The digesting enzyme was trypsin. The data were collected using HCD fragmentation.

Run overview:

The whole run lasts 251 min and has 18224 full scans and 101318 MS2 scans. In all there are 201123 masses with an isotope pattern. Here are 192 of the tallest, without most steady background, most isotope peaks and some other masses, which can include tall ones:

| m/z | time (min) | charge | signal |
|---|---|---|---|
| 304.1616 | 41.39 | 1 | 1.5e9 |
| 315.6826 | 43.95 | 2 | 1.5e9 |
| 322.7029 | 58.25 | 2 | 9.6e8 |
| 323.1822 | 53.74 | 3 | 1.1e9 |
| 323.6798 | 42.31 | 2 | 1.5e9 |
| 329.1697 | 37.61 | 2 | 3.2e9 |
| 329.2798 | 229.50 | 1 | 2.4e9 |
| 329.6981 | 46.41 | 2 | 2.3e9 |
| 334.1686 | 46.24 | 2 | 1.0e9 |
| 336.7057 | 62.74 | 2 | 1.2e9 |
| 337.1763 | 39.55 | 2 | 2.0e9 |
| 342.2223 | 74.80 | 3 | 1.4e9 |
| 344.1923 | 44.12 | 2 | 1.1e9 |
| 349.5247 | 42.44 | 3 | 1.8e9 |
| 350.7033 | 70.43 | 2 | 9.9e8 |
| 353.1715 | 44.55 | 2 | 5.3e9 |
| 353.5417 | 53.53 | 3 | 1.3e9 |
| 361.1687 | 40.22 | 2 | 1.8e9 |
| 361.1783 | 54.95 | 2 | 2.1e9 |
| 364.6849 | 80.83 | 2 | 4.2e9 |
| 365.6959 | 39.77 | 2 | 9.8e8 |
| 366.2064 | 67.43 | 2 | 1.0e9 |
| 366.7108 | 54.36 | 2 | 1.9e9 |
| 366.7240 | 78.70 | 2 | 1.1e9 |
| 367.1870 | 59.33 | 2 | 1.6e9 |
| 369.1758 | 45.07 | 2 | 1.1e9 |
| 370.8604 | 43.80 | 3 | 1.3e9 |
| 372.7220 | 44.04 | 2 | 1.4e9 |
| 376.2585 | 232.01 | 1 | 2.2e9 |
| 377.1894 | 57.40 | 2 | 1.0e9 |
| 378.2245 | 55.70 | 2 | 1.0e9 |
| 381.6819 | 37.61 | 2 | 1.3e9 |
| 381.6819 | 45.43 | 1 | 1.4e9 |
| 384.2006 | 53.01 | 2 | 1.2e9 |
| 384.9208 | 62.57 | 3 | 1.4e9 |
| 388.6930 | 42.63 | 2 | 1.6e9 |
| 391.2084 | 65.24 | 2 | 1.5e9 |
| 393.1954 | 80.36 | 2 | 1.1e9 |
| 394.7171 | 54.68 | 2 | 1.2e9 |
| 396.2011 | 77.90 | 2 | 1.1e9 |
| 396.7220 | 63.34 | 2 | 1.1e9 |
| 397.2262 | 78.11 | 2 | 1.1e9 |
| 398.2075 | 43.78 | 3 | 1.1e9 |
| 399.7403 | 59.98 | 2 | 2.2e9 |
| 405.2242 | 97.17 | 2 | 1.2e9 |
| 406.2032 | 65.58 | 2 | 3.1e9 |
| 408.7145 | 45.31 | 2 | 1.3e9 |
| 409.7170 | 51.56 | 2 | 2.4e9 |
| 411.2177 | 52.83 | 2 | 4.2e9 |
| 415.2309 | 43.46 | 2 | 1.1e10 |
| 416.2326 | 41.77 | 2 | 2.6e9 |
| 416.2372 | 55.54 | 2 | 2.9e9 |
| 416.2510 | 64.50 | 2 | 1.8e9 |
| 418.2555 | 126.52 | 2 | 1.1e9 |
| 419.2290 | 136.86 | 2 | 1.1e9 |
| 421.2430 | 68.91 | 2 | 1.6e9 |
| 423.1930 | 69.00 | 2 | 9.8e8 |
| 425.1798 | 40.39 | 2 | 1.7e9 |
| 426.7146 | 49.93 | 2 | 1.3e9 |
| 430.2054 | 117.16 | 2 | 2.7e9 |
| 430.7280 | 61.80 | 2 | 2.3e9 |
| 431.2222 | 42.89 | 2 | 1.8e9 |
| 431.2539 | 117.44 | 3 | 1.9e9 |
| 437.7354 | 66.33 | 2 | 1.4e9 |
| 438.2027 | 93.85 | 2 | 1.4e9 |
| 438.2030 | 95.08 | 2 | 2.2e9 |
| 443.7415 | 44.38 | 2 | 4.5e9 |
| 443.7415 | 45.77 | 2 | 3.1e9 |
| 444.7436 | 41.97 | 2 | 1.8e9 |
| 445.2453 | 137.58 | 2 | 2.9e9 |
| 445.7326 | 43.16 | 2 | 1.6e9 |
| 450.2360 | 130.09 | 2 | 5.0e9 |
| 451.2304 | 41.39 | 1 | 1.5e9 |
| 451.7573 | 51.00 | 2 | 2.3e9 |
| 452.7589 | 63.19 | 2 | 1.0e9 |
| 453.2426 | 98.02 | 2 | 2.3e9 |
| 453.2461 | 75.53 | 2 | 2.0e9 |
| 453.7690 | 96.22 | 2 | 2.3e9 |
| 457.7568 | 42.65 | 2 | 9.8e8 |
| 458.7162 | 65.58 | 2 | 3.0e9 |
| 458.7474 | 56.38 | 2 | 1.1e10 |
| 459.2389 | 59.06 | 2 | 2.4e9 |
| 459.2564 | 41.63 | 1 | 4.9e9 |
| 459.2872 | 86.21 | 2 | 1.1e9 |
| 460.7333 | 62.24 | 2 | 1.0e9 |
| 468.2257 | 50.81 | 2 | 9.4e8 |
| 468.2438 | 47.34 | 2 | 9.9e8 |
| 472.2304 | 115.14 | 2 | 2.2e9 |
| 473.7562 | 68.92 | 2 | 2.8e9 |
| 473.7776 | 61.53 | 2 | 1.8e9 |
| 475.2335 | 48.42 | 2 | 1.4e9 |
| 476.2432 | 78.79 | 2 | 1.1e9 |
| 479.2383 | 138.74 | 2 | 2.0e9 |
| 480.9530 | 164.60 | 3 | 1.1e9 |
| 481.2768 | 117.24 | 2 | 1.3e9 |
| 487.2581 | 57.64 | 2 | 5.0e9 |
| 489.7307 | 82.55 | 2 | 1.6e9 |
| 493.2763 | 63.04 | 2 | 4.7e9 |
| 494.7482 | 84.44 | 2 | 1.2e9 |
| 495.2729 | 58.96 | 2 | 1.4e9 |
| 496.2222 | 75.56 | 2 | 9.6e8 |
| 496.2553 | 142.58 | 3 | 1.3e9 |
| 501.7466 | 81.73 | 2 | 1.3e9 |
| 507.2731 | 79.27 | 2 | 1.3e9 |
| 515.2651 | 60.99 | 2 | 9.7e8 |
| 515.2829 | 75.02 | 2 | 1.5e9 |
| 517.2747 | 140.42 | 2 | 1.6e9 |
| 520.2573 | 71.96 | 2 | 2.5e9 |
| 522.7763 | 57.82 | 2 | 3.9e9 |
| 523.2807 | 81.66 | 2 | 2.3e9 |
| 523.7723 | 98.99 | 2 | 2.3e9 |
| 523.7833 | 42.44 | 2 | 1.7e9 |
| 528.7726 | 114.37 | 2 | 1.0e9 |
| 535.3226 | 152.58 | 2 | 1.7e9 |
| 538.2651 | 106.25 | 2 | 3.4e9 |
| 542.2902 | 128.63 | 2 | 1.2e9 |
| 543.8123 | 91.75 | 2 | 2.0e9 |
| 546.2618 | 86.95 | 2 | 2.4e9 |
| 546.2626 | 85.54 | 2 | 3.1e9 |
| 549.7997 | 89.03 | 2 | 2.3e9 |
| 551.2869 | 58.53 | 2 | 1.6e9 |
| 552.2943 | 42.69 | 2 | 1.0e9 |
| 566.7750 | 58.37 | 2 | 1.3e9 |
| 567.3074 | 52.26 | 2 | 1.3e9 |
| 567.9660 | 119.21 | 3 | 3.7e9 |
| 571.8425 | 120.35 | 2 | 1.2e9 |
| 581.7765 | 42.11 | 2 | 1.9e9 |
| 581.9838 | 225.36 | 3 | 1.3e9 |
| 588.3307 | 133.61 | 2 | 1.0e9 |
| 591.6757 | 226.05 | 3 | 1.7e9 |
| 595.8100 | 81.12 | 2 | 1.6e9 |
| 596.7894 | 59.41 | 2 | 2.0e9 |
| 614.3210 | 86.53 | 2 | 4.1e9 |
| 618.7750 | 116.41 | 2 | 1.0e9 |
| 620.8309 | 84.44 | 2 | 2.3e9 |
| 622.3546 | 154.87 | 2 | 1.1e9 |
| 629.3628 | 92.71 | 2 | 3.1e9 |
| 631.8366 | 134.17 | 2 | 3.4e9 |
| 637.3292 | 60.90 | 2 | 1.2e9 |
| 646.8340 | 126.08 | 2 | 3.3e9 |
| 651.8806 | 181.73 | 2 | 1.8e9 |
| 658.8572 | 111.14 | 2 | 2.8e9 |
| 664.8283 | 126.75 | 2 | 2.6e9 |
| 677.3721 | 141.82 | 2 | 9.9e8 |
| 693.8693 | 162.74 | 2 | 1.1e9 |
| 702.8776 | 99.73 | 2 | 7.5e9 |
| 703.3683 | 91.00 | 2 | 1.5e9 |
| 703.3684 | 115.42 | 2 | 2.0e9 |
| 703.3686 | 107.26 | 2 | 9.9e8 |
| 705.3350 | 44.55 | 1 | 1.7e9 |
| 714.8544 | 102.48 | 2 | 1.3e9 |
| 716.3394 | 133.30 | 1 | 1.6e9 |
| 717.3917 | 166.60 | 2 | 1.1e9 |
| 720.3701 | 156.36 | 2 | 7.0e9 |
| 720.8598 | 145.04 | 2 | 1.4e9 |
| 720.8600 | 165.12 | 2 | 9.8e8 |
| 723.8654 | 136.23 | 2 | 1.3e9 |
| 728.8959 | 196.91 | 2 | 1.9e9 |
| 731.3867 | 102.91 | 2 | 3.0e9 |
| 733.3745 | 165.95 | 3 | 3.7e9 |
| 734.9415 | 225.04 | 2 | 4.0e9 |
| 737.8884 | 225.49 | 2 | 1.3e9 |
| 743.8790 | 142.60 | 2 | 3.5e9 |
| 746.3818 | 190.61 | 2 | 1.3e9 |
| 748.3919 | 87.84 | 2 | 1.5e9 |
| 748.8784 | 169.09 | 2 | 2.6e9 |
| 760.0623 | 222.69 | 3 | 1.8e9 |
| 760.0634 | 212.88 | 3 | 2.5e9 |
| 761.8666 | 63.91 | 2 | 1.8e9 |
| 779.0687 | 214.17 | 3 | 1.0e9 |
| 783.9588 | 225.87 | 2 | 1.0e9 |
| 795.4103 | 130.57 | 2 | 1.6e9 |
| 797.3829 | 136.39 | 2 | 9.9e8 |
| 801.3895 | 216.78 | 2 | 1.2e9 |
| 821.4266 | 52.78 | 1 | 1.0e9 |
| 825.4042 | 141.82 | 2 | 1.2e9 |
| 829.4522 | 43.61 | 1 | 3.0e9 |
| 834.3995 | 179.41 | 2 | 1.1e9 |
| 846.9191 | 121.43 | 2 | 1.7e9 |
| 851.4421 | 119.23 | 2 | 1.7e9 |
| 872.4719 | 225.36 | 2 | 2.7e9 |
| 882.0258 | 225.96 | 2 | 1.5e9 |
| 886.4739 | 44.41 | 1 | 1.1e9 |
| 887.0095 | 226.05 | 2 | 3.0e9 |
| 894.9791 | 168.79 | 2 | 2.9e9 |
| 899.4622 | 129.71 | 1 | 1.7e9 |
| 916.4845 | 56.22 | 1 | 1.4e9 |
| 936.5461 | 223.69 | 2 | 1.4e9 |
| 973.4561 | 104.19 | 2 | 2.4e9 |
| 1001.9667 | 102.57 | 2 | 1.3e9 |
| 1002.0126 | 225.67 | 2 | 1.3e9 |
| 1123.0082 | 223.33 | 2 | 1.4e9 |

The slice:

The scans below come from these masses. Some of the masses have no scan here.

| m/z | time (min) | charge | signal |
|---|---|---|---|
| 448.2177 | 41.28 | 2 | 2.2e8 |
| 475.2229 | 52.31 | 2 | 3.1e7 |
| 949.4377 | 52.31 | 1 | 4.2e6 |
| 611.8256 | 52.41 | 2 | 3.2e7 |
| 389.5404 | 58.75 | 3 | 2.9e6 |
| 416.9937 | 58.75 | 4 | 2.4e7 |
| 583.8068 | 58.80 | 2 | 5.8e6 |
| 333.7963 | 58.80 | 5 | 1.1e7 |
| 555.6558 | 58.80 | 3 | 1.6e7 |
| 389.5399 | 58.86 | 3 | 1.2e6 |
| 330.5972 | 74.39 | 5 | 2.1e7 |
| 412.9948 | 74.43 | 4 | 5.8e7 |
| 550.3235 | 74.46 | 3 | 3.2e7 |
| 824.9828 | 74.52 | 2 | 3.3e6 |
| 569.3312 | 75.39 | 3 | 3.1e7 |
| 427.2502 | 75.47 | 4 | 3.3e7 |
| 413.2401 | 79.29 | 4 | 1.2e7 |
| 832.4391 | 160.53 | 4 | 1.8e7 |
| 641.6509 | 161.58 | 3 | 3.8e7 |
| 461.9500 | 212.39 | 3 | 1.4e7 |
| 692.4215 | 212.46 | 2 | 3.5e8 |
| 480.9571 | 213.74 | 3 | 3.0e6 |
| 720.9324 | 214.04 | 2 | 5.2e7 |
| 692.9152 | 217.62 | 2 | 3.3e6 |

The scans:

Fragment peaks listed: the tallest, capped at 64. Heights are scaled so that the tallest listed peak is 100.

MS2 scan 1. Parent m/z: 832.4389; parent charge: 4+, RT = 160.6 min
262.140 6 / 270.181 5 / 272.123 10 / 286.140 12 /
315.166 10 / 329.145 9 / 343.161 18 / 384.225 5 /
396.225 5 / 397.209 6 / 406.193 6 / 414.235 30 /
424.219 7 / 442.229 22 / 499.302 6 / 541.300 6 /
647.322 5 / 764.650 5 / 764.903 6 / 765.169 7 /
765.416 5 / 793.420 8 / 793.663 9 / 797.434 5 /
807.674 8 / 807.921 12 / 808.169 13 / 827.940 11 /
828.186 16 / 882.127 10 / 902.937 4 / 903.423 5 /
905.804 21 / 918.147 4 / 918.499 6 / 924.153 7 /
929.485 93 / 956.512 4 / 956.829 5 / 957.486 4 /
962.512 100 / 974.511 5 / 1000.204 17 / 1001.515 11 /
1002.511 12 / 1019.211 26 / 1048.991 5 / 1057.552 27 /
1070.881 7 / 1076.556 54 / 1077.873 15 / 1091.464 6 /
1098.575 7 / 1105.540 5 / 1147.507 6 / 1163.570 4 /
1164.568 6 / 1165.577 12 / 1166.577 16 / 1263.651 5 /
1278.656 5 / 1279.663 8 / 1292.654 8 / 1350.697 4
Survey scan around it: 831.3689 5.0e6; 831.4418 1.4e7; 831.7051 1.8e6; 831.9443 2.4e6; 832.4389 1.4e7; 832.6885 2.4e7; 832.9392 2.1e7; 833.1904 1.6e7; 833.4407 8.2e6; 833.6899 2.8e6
Ranking:
  VGDGLVAAHIIARPHRE(+14.02)VEPALNSSFGLGSKD (unlikely)
  VGDGLVAAHIIARPHREVE(+14.02)PALNSSFGLGSKD (unlikely)
  VGDGLVAAHIIARPHR(+14.02)EVEPALNSSFGLGSKD (unlikely)
  VGDGLVAAHIIAR(+14.02)PHREVEPALNSSFGLGSKD (unlikely)
Peaks accounted for, assuming the first: 262.140: y2, 270.181: GLV internal, 272.123: b3, 286.140: DGL internal, 315.166: LNS internal, 329.145: b4, 343.161: GDGL internal, 406.193: y4, 414.235: a5, 424.219: b5-H2O, 442.229: b5, 541.300: b6, 793.420: y30^4+, 807.674: y31^4+, 807.921: y31^4+ 13C, 808.169: y31^4+ 13C2, 827.940: precursor-H2O^4+, 828.186: precursor-NH3^4+, 882.127: y24^3+, 905.804: y25^3+, 929.485: y26^3+, 962.512: y27^3+, 974.511: b28^3+, 1000.204: y28^3+, 1019.211: y29^3+, 1057.552: y30^3+, 1076.556: y31^3+, 1105.540: y20^2+, 1292.654: y13

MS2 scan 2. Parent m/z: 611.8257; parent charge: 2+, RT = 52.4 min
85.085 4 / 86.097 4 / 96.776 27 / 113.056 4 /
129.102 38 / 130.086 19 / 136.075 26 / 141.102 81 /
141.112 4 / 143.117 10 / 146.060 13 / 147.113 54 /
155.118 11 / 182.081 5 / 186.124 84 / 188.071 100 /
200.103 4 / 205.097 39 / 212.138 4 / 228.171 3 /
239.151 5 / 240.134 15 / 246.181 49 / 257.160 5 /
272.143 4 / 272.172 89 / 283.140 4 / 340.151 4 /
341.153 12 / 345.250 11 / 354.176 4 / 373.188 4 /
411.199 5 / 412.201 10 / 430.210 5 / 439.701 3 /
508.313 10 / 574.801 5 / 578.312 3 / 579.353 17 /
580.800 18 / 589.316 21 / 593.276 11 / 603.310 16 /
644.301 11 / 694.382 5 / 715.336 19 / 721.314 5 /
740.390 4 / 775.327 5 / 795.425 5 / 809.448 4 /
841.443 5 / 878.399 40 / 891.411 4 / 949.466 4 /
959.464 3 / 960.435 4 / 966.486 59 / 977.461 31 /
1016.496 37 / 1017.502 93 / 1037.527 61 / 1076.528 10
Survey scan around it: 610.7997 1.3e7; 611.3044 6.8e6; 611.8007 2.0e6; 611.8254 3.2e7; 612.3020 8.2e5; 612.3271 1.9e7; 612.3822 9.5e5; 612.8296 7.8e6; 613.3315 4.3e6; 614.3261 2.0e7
Ranking:
  (+57.02)-KAGNTDAYVVK (possible)
  K(+57.02)AGNTDAYVVK (unlikely)
Peaks accounted for, assuming the first: 129.102: y1-H2O, 130.086: y1-NH3, 136.075: imm Y, 147.113: y1, 186.124: b1, 228.171: y2-H2O, 239.151: b2-H2O, 240.134: b2-NH3, 246.181: y2, 257.160: b2, 345.250: y3, 411.199: b4-NH3, 439.701: b8^2+, 508.313: y4, 579.353: y5, 603.310: precursor-NH3^2+, 644.301: b6, 694.382: y6, 715.336: b7, 795.425: y7, 878.399: b8, 949.466: y9-NH3, 959.464: b9-H2O, 960.435: b9-NH3, 966.486: y9, 977.461: b9, 1037.527: y10, 1076.528: b10

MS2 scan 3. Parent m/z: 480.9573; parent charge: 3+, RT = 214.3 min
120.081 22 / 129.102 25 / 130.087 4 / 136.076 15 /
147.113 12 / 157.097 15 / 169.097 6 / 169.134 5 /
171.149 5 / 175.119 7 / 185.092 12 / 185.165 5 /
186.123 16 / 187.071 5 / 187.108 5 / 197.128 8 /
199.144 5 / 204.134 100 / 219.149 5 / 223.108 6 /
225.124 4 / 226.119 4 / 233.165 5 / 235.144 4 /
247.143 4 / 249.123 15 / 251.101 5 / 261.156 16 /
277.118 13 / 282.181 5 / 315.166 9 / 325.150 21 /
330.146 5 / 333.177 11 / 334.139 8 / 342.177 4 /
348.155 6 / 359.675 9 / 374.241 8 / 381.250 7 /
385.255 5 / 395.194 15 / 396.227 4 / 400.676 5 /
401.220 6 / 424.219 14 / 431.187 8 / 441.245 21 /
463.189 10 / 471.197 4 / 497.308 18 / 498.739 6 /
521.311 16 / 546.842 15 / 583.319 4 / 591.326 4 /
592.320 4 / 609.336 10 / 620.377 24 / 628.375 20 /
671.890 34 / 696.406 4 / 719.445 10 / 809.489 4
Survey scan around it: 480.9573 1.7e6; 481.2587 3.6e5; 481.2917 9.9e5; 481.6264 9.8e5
Ranking:
  (+57.02)-QVGVPALVVFLNK (likely)
Peaks accounted for: 120.081: imm F, 129.102: y1-H2O, 130.087: y1-NH3, 147.113: y1, 261.156: y2, 282.181: PAL internal, 325.150: b3-NH3, 342.177: b3, 374.241: y3, 381.250: VPAL internal, 424.219: b4-NH3, 441.245: b4, 521.311: y4, 591.326: b6-H2O, 609.336: b6, 620.377: y5, 719.445: y6

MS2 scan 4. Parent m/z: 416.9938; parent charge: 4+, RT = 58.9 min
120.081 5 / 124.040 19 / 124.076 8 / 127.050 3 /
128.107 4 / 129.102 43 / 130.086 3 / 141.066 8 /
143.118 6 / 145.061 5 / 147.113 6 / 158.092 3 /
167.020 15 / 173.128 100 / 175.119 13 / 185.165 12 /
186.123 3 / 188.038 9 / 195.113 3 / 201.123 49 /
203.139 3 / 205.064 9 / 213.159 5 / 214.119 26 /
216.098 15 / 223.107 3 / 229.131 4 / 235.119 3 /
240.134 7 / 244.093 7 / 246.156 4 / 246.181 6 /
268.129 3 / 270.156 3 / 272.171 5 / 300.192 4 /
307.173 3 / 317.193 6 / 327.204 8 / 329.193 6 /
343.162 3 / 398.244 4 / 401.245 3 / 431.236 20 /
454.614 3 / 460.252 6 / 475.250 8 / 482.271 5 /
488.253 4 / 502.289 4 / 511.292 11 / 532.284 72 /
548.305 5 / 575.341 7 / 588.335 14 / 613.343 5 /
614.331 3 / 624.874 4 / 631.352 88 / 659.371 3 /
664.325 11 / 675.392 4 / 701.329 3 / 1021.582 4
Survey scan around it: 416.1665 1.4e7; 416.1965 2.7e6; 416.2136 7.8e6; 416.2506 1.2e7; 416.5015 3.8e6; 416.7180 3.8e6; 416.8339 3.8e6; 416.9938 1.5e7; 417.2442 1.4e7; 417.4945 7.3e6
Ranking:
  GM(+15.99)VLVKPNSIKPHTK (probable)
Peaks accounted for: 129.102: y1-H2O, 130.086: y1-NH3, 141.066: b2-CH4SO, 147.113: y1, 205.064: b2, 240.134: b3-CH4SO, 454.614: y12^3+, 482.271: y4, 502.289: y9-H2O^2+, 511.292: y9^2+, 575.341: y10^2+, 624.874: y11^2+, 1021.582: y9

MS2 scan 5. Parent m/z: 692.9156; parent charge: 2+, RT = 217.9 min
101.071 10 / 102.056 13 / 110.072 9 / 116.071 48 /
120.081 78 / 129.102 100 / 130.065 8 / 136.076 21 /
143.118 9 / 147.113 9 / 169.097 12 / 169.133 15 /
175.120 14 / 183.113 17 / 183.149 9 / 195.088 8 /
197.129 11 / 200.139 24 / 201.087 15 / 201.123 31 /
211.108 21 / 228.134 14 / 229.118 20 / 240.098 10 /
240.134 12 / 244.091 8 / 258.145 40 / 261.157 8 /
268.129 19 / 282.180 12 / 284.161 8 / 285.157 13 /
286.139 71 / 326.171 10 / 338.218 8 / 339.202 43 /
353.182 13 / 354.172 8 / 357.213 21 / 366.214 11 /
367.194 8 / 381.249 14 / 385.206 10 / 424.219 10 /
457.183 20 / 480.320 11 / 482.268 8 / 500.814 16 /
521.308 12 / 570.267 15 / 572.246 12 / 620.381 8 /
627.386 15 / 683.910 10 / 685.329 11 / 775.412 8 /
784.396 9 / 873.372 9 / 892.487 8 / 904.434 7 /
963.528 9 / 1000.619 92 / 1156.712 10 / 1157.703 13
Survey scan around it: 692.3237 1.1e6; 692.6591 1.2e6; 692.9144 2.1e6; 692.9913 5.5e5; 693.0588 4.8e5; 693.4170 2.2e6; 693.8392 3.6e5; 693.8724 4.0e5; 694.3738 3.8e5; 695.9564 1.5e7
Ranking:
  Q(+0.98)VGVPALVVFLNK (confident)
Peaks accounted for: 102.056: a1, 120.081: imm F, 129.102: y1-H2O, 147.113: y1, 169.097: PA internal, 169.133: VP-CO internal, 197.129: VP internal, 200.139: LN-CO internal, 201.123: a2, 211.108: b2-H2O, 228.134: LN internal, 229.118: b2, 258.145: a3, 261.157: y2, 268.129: b3-H2O, 282.180: PAL internal, 286.139: b3, 357.213: y3-NH3, 367.194: b4-H2O, 381.249: VPAL internal, 385.206: b4, 480.320: PALVV internal, 482.268: b5, 500.814: y9^2+, 521.308: y4, 620.381: y5, 627.386: PALVVF internal, 683.910: precursor-H2O^2+, 1000.619: y9, 1156.712: y11

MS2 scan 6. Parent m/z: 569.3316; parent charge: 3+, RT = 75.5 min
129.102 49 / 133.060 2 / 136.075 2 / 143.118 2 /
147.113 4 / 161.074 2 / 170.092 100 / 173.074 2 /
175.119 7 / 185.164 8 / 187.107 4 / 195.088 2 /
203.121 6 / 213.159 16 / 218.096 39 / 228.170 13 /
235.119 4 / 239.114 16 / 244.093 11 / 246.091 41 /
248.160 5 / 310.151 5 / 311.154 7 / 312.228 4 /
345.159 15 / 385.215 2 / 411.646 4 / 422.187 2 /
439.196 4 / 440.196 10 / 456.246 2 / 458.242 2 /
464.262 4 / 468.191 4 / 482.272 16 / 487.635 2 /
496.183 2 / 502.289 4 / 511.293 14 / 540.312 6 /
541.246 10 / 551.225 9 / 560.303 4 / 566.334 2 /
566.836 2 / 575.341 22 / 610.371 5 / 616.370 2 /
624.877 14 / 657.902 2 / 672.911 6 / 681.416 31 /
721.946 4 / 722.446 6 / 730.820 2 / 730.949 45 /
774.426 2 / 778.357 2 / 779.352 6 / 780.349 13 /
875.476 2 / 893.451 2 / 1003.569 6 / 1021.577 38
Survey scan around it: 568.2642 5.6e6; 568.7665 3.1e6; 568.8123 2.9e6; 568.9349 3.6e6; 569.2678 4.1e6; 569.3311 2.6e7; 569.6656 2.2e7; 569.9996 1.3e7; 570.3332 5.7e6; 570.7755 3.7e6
Compared with scan 4, the neutral mass is about 41.03 Da heavier. Shared peaks include that scan's y1, y4, y9, y9^2+, y10^2+ and y11^2+. Shifted by that mass: that scan's b2 to 246.091.
Ranking:
  (+57.02)-GMVLVKPNSIKPHTK (likely)
  GM(+57.02)VLVKPNSIKPHTK (unlikely)
Peaks accounted for, assuming the first: 129.102: y1-H2O, 147.113: y1, 185.164: VL-CO internal, 213.159: VL internal, 218.096: a2, 228.170: VK internal, 235.119: PH internal, 239.114: HT internal, 246.091: b2, 248.160: y2, 312.228: VLV internal, 345.159: b3, 385.215: y3, 458.242: b4, 464.262: y4-H2O, 482.272: y4, 487.635: y13^3+, 502.289: y9-H2O^2+, 511.293: y9^2+, 540.312: PNSIK internal, 566.334: y10-H2O^2+, 566.836: y10-H2O^2+ 13C, 575.341: y10^2+, 610.371: y5, 624.877: y11^2+, 681.416: y12^2+, 721.946: y13-H2O^2+, 722.446: y13-H2O^2+ 13C, 730.949: y13^2+, 1003.569: y9-H2O, 1021.577: y9

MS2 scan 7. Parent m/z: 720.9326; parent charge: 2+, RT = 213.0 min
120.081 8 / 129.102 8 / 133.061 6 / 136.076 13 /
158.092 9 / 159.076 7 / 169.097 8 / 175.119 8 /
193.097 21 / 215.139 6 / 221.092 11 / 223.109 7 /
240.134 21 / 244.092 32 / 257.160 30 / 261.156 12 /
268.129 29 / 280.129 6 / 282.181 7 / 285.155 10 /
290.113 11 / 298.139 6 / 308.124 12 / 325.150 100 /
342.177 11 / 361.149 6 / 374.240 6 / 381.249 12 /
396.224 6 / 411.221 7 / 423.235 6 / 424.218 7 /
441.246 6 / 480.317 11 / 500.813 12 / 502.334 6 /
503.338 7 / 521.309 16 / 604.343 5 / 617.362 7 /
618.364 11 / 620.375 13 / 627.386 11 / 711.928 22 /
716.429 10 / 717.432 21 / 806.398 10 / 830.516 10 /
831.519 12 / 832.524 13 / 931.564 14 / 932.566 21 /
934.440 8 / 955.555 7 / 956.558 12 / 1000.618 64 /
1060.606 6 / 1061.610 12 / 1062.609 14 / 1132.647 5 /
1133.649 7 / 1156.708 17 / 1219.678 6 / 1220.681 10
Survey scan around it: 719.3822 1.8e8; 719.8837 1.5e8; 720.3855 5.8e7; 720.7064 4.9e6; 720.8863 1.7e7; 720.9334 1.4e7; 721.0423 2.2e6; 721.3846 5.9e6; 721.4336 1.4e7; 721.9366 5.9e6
Ranking:
  (+57.02)-QVGVPALVVFLNK (unlikely)
Peaks accounted for: 120.081: imm F, 129.102: y1-H2O, 158.092: a1, 169.097: PA internal, 257.160: a2, 261.156: y2, 268.129: b2-NH3, 282.181: PAL internal, 285.155: b2, 325.150: b3-NH3, 342.177: b3, 374.240: y3, 381.249: VPAL internal, 423.235: b4-H2O, 424.218: b4-NH3, 441.246: b4, 480.317: PALVV internal, 500.813: y9^2+, 521.309: y4, 620.375: y5, 627.386: PALVVF internal, 711.928: precursor-H2O^2+, 832.524: y7, 1000.618: y9, 1156.708: y11

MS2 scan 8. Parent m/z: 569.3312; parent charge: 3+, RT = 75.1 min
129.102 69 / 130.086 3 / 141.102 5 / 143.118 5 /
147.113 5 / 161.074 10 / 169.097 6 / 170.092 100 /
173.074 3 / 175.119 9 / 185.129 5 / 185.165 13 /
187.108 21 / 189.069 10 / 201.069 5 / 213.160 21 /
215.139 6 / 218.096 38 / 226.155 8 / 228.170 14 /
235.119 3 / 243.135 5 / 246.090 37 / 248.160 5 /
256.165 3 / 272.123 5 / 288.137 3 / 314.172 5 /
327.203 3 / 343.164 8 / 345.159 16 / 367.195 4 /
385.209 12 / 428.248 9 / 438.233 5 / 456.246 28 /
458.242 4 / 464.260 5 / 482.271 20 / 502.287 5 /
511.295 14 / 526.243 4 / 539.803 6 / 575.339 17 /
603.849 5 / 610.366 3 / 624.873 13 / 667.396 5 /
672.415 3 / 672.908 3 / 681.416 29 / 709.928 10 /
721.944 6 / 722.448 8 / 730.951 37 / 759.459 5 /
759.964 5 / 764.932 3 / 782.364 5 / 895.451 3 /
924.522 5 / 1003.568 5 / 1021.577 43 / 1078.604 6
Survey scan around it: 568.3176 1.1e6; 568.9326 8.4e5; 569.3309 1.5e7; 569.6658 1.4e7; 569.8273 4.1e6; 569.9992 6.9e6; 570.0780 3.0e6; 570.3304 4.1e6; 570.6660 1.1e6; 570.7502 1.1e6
Against scan 4, this peptide measures about 41.03 Da heavier. Recurring here: scan 4's y1, y4, y9, y9^2+, y10^2+ and y11^2+. Shifted by that mass: scan 4's b2 to 246.090.
Ranking:
  (+57.02)-GMVLVKPNSIKPHTK (likely)
  GM(+57.02)VLVKPNSIKPHTK (unlikely)
Peaks accounted for, assuming the first: 129.102: y1-H2O, 130.086: y1-NH3, 147.113: y1, 185.165: VL-CO internal, 213.160: VL internal, 218.096: a2, 226.155: KP internal, 228.170: VK internal, 235.119: PH internal, 246.090: b2, 248.160: y2, 345.159: b3, 458.242: b4, 464.260: y4-H2O, 482.271: y4, 502.287: y9-H2O^2+, 511.295: y9^2+, 539.803: b10-H2O^2+, 575.339: y10^2+, 603.849: b11-H2O^2+, 610.366: y5, 624.873: y11^2+, 667.396: b6-H2O, 672.415: y12-H2O^2+, 672.908: y12-NH3^2+, 681.416: y12^2+, 721.944: y13-H2O^2+, 722.448: y13-H2O^2+ 13C, 730.951: y13^2+, 924.522: y8, 1003.568: y9-H2O, 1021.577: y9, 1078.604: b10-H2O

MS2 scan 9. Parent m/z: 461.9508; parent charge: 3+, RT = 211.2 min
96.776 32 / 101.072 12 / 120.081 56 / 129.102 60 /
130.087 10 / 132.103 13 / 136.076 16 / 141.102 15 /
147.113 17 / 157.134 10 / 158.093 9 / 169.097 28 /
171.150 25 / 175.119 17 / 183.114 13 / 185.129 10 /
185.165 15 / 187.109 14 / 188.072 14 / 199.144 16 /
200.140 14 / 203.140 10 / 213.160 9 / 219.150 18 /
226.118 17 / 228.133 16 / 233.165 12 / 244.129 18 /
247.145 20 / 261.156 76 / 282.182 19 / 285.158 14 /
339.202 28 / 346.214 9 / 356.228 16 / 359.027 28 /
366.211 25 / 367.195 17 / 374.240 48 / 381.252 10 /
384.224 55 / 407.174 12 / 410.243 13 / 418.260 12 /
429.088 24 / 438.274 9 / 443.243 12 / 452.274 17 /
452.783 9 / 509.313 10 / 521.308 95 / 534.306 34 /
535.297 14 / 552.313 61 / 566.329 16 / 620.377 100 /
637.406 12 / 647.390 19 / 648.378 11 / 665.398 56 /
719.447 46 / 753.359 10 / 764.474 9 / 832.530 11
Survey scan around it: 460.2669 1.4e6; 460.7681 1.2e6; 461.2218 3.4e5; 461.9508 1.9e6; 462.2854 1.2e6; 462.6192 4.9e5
Relative to scan 5, the neutral mass is about 0.99 Da lighter. Recurring here: scan 5's y1, y2, y4 and y5. Moved by the same mass: scan 5's b2 to 228.133, b3 to 285.158, b4 to 384.224.
Ranking:
  QVGVPALVVFLNK (confident)
Peaks accounted for: 101.072: a1, 120.081: imm F, 129.102: y1-H2O, 130.087: y1-NH3, 141.102: PA-CO internal, 147.113: y1, 157.134: AL-CO internal, 169.097: PA internal, 171.150: VV-CO internal, 185.129: AL internal, 185.165: LV-CO internal, 199.144: VV internal, 200.140: a2, 213.160: LV internal, 219.150: VF-CO internal, 228.133: b2, 244.129: y2-NH3, 247.145: VF internal, 261.156: y2, 282.182: PAL internal, 285.158: b3, 346.214: VVF internal, 356.228: y3-H2O, 366.211: b4-H2O, 367.195: b4-NH3, 374.240: y3, 381.252: VPAL internal, 384.224: b4, 521.308: y4, 534.306: b6-H2O, 552.313: b6, 620.377: y5, 637.406: a7, 647.390: b7-H2O, 648.378: b7-NH3, 665.398: b7, 719.447: y6, 764.474: b8, 832.530: y7

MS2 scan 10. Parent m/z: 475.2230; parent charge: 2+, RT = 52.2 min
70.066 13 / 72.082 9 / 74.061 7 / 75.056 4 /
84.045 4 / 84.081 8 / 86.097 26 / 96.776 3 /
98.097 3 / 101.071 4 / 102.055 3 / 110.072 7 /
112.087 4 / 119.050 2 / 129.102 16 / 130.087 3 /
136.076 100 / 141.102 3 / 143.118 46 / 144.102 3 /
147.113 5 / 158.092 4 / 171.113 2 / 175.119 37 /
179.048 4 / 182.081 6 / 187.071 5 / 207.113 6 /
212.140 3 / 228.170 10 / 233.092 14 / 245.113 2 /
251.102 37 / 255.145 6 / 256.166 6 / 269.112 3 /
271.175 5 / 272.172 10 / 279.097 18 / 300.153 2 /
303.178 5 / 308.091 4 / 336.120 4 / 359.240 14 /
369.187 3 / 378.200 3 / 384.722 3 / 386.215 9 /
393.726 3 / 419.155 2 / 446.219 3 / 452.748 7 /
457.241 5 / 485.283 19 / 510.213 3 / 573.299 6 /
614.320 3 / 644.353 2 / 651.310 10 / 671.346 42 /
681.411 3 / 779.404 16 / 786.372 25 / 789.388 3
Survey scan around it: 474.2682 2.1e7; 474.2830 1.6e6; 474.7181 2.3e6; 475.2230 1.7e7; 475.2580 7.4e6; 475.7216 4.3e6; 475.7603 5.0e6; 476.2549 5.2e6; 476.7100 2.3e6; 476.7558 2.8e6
Ranking:
  YDGEVNPR (confident)
Peaks accounted for: 70.066: imm P, 72.082: imm V, 84.045: imm E-H2O, 102.055: imm E, 112.087: imm R-NH3, 136.076: imm Y, 158.092: y1-NH3, 175.119: y1, 187.071: GE internal, 251.102: a2, 255.145: y2-NH3, 272.172: y2, 279.097: b2, 336.120: b3, 369.187: y3-NH3, 386.215: y3, 485.283: y4, 614.320: y5, 671.346: y6, 786.372: y7

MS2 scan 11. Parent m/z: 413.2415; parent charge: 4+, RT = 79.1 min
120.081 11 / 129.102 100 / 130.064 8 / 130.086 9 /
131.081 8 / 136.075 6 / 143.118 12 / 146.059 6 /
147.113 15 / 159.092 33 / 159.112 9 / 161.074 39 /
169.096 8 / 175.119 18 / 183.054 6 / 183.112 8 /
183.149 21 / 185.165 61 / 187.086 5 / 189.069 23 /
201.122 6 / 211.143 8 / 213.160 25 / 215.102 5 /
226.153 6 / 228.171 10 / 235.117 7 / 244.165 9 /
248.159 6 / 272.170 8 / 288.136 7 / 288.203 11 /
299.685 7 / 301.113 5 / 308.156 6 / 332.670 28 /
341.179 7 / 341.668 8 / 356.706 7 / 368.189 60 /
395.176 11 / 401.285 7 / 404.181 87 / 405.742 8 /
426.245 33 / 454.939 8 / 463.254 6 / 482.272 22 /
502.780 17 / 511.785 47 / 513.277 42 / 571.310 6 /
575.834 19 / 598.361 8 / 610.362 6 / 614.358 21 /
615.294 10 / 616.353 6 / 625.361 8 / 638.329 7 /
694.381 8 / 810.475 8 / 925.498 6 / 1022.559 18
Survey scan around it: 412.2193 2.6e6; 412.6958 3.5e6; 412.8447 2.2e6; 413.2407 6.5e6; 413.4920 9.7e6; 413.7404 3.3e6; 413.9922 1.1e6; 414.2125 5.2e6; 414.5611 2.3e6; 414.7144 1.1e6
Ranking:
  GMVLVKPN(+0.98)SIKPHTK (confident)
Peaks accounted for: 129.102: y1-H2O, 130.086: y1-NH3, 147.113: y1, 161.074: a2, 189.069: b2, 248.159: y2, 288.136: b3, 341.179: KPN(+0.98) internal, 368.189: y3-NH3, 405.742: y7^2+, 454.939: y12^3+, 463.254: y8^2+, 482.272: y4, 502.780: y9-H2O^2+, 511.785: y9^2+, 575.834: y10^2+, 610.362: y5, 616.353: y11-H2O^2+, 625.361: y11^2+, 810.475: y7, 925.498: y8, 1022.559: y9

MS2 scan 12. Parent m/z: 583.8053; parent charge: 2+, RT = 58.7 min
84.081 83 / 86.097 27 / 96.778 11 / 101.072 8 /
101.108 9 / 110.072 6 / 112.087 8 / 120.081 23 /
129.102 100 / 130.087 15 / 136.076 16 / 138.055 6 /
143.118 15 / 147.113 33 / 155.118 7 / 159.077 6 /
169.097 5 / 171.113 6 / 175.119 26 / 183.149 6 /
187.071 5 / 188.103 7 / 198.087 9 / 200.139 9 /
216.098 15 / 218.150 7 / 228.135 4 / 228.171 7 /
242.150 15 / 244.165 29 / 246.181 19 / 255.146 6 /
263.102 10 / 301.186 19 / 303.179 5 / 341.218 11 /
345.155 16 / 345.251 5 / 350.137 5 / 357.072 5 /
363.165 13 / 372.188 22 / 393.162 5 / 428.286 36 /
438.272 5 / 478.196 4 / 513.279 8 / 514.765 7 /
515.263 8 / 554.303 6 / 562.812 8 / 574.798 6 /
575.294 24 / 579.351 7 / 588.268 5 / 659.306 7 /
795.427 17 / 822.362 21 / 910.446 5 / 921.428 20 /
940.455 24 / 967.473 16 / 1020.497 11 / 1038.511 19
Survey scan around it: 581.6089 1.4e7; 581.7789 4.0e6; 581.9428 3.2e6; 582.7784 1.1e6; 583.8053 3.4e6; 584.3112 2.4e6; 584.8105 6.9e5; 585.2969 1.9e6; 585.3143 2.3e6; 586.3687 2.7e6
Ranking:
  KAGN(+0.98)TDAYVVK (confident)
Peaks accounted for: 84.081: imm K-NH3, 101.108: a1, 129.102: y1-H2O, 130.087: y1-NH3, 136.076: imm Y, 147.113: y1, 200.139: b2, 228.171: y2-H2O, 246.181: y2, 345.251: y3, 350.137: DAY internal, 372.188: b4, 574.798: precursor-H2O^2+, 575.294: precursor-NH3^2+, 579.351: y5, 588.268: b6, 659.306: b7, 795.427: y7, 822.362: b8, 910.446: y8, 921.428: b9, 967.473: y9, 1020.497: b10, 1038.511: y10

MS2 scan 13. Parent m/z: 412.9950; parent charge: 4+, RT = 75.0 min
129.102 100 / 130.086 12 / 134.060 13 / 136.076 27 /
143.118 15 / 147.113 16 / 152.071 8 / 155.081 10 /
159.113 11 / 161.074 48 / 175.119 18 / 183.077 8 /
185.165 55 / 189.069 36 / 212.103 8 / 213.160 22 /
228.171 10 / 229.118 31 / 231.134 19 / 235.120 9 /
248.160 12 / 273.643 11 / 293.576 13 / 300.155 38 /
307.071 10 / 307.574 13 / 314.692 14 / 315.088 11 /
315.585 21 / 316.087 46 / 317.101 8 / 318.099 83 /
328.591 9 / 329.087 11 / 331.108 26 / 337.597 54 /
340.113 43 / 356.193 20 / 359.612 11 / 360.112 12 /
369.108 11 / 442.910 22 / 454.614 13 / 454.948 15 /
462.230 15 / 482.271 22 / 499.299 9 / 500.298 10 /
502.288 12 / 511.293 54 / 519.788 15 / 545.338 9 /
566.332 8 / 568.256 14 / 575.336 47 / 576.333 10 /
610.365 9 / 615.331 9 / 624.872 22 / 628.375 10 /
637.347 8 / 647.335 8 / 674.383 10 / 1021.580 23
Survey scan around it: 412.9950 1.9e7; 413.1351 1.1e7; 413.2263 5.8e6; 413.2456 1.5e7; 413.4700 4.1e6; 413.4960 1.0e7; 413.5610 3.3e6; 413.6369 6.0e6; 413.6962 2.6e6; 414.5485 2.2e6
Relative to scan 11, this peptide measures about 0.99 Da lighter. The peaks in common include that scan's b2, y1, y2, y4 and y5. Moved by the same mass, divided by the ion's charge: scan 11's y9 to 1021.580, y9^2+ to 511.293, y10^2+ to 575.336, y11^2+ to 624.872, y12^3+ to 454.614.
Ranking:
  GMVLVKPNSIKPHTK (confident)
Peaks accounted for: 129.102: y1-H2O, 130.086: y1-NH3, 147.113: y1, 161.074: a2, 189.069: b2, 231.134: y2-NH3, 248.160: y2, 314.692: b6^2+, 454.614: y12^3+, 454.948: y12^3+ 13C, 482.271: y4, 502.288: y9-H2O^2+, 511.293: y9^2+, 566.332: y10-H2O^2+, 575.336: y10^2+, 610.365: y5, 624.872: y11^2+, 628.375: b6, 1021.580: y9

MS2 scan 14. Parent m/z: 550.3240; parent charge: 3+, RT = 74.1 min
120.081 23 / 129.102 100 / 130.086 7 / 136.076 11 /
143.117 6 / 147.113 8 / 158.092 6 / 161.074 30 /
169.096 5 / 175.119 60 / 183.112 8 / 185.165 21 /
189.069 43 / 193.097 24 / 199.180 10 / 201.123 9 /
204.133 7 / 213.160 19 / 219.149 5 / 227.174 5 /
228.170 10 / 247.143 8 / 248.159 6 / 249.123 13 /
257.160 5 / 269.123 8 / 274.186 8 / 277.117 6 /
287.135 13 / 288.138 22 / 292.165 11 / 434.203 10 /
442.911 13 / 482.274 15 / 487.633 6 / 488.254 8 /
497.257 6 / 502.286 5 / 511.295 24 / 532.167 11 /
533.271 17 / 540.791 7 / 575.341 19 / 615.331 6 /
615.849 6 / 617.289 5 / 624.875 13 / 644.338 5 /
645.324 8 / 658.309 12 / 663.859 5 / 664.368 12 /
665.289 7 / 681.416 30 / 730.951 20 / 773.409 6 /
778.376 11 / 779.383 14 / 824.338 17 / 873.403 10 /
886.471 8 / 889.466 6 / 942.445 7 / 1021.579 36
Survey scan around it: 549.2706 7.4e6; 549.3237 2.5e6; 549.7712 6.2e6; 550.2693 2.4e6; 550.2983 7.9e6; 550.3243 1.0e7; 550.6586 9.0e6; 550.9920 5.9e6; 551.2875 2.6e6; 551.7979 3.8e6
Same neutral mass as scan 13, in a different charge state. Recurring here: scan 13's b2, y1, y2, y4, y9, y9^2+, y10^2+ and y11^2+.
Ranking:
  GMVLVKPNSIKPHTK (confident)
Peaks accounted for: 129.102: y1-H2O, 130.086: y1-NH3, 147.113: y1, 161.074: a2, 189.069: b2, 248.159: y2, 288.138: b3, 482.274: y4, 487.633: y13^3+, 502.286: y9-H2O^2+, 511.295: y9^2+, 575.341: y10^2+, 624.875: y11^2+, 681.416: y12^2+, 730.951: y13^2+, 1021.579: y9

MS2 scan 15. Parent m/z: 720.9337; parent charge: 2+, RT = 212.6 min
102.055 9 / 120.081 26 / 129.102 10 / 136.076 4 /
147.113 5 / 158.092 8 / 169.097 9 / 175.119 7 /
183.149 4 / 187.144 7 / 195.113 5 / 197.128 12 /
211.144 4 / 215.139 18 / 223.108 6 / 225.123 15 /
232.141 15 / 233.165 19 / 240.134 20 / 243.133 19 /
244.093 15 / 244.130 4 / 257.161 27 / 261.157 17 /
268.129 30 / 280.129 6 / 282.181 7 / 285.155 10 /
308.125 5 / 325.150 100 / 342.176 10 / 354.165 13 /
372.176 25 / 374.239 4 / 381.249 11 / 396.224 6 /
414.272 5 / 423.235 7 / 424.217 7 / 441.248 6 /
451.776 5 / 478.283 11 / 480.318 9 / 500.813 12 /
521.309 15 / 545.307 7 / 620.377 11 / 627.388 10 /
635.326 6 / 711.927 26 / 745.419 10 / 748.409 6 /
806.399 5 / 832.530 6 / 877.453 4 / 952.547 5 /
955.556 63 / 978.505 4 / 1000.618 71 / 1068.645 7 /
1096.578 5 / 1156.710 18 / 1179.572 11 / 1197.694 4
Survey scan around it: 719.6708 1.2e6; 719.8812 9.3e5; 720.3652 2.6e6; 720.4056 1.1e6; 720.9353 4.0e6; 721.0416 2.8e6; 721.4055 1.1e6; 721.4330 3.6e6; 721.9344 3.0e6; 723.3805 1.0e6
Ranking: no reliable match

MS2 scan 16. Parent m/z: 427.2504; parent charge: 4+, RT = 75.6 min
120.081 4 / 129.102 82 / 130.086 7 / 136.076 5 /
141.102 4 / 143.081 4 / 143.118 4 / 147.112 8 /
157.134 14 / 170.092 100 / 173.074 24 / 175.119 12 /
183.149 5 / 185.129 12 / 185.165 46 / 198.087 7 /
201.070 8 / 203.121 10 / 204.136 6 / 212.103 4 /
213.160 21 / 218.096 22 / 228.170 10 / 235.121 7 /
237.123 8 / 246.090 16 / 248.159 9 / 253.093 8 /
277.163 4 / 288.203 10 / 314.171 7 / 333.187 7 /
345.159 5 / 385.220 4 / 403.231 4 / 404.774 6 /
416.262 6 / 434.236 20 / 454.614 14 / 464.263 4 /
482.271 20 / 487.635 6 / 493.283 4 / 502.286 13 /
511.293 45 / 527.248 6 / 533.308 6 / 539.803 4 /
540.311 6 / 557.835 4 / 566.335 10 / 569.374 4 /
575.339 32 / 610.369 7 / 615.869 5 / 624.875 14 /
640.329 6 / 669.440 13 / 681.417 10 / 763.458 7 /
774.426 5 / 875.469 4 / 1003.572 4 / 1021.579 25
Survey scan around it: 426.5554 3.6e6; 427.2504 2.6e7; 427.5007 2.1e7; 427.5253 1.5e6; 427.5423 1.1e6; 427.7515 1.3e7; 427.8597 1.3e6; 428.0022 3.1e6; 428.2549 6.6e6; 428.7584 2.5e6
Compared with scan 13, this peptide measures about 57.02 Da heavier. Recurring here: scan 13's y2, y4, y5, y9, y9^2+, y10^2+, y11^2+ and y12^3+. Shifted by that mass: scan 13's b2 to 246.090.
Ranking:
  (+57.02)-GMVLVKPNSIKPHTK (likely)
  GM(+57.02)VLVKPNSIKPHTK (unlikely)
Peaks accounted for, assuming the first: 129.102: y1-H2O, 130.086: y1-NH3, 147.112: y1, 218.096: a2, 246.090: b2, 248.159: y2, 345.159: b3, 385.220: y3, 454.614: y12^3+, 464.263: y4-H2O, 482.271: y4, 487.635: y13^3+, 502.286: y9-H2O^2+, 511.293: y9^2+, 539.803: b10-H2O^2+, 540.311: PNSIK internal, 566.335: y10-H2O^2+, 575.339: y10^2+, 610.369: y5, 615.869: y11-H2O^2+, 624.875: y11^2+, 681.417: y12^2+, 1003.572: y9-H2O, 1021.579: y9

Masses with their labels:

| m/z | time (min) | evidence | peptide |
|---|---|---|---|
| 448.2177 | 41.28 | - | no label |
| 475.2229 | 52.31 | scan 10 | YDGEVNPR |
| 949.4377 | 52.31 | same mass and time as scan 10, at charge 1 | YDGEVNPR |
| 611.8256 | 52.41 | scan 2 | (+57.02)-KAGNTDAYVVK (site uncertain) |
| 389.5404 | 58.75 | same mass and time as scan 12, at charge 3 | KAGN(+0.98)TDAYVVK |
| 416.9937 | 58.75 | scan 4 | GM(+15.99)VLVKPNSIKPHTK |
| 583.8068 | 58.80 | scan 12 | KAGN(+0.98)TDAYVVK |
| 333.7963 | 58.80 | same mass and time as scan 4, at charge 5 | GM(+15.99)VLVKPNSIKPHTK |
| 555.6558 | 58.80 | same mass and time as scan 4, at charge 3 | GM(+15.99)VLVKPNSIKPHTK |
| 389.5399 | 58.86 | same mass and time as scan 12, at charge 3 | KAGN(+0.98)TDAYVVK |
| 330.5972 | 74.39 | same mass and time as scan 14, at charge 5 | GMVLVKPNSIKPHTK |
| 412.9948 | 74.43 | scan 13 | GMVLVKPNSIKPHTK |
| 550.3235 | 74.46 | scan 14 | GMVLVKPNSIKPHTK |
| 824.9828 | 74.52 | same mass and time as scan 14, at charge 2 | GMVLVKPNSIKPHTK |
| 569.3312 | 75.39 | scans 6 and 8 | (+57.02)-GMVLVKPNSIKPHTK (uncertain) |
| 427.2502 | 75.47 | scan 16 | (+57.02)-GMVLVKPNSIKPHTK (uncertain) |
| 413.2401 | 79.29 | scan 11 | GMVLVKPN(+0.98)SIKPHTK |
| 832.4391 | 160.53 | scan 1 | VGDGLVAAHIIARPHRE(+14.02)VEPALNSSFGLGSKD (only a guess) |
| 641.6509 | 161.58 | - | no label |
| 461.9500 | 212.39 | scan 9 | QVGVPALVVFLNK |
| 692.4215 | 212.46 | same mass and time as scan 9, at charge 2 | QVGVPALVVFLNK |
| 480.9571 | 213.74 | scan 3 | (+57.02)-QVGVPALVVFLNK (uncertain) |
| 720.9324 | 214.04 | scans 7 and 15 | (+57.02)-QVGVPALVVFLNK (only a guess) |
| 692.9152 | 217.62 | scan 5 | Q(+0.98)VGVPALVVFLNK |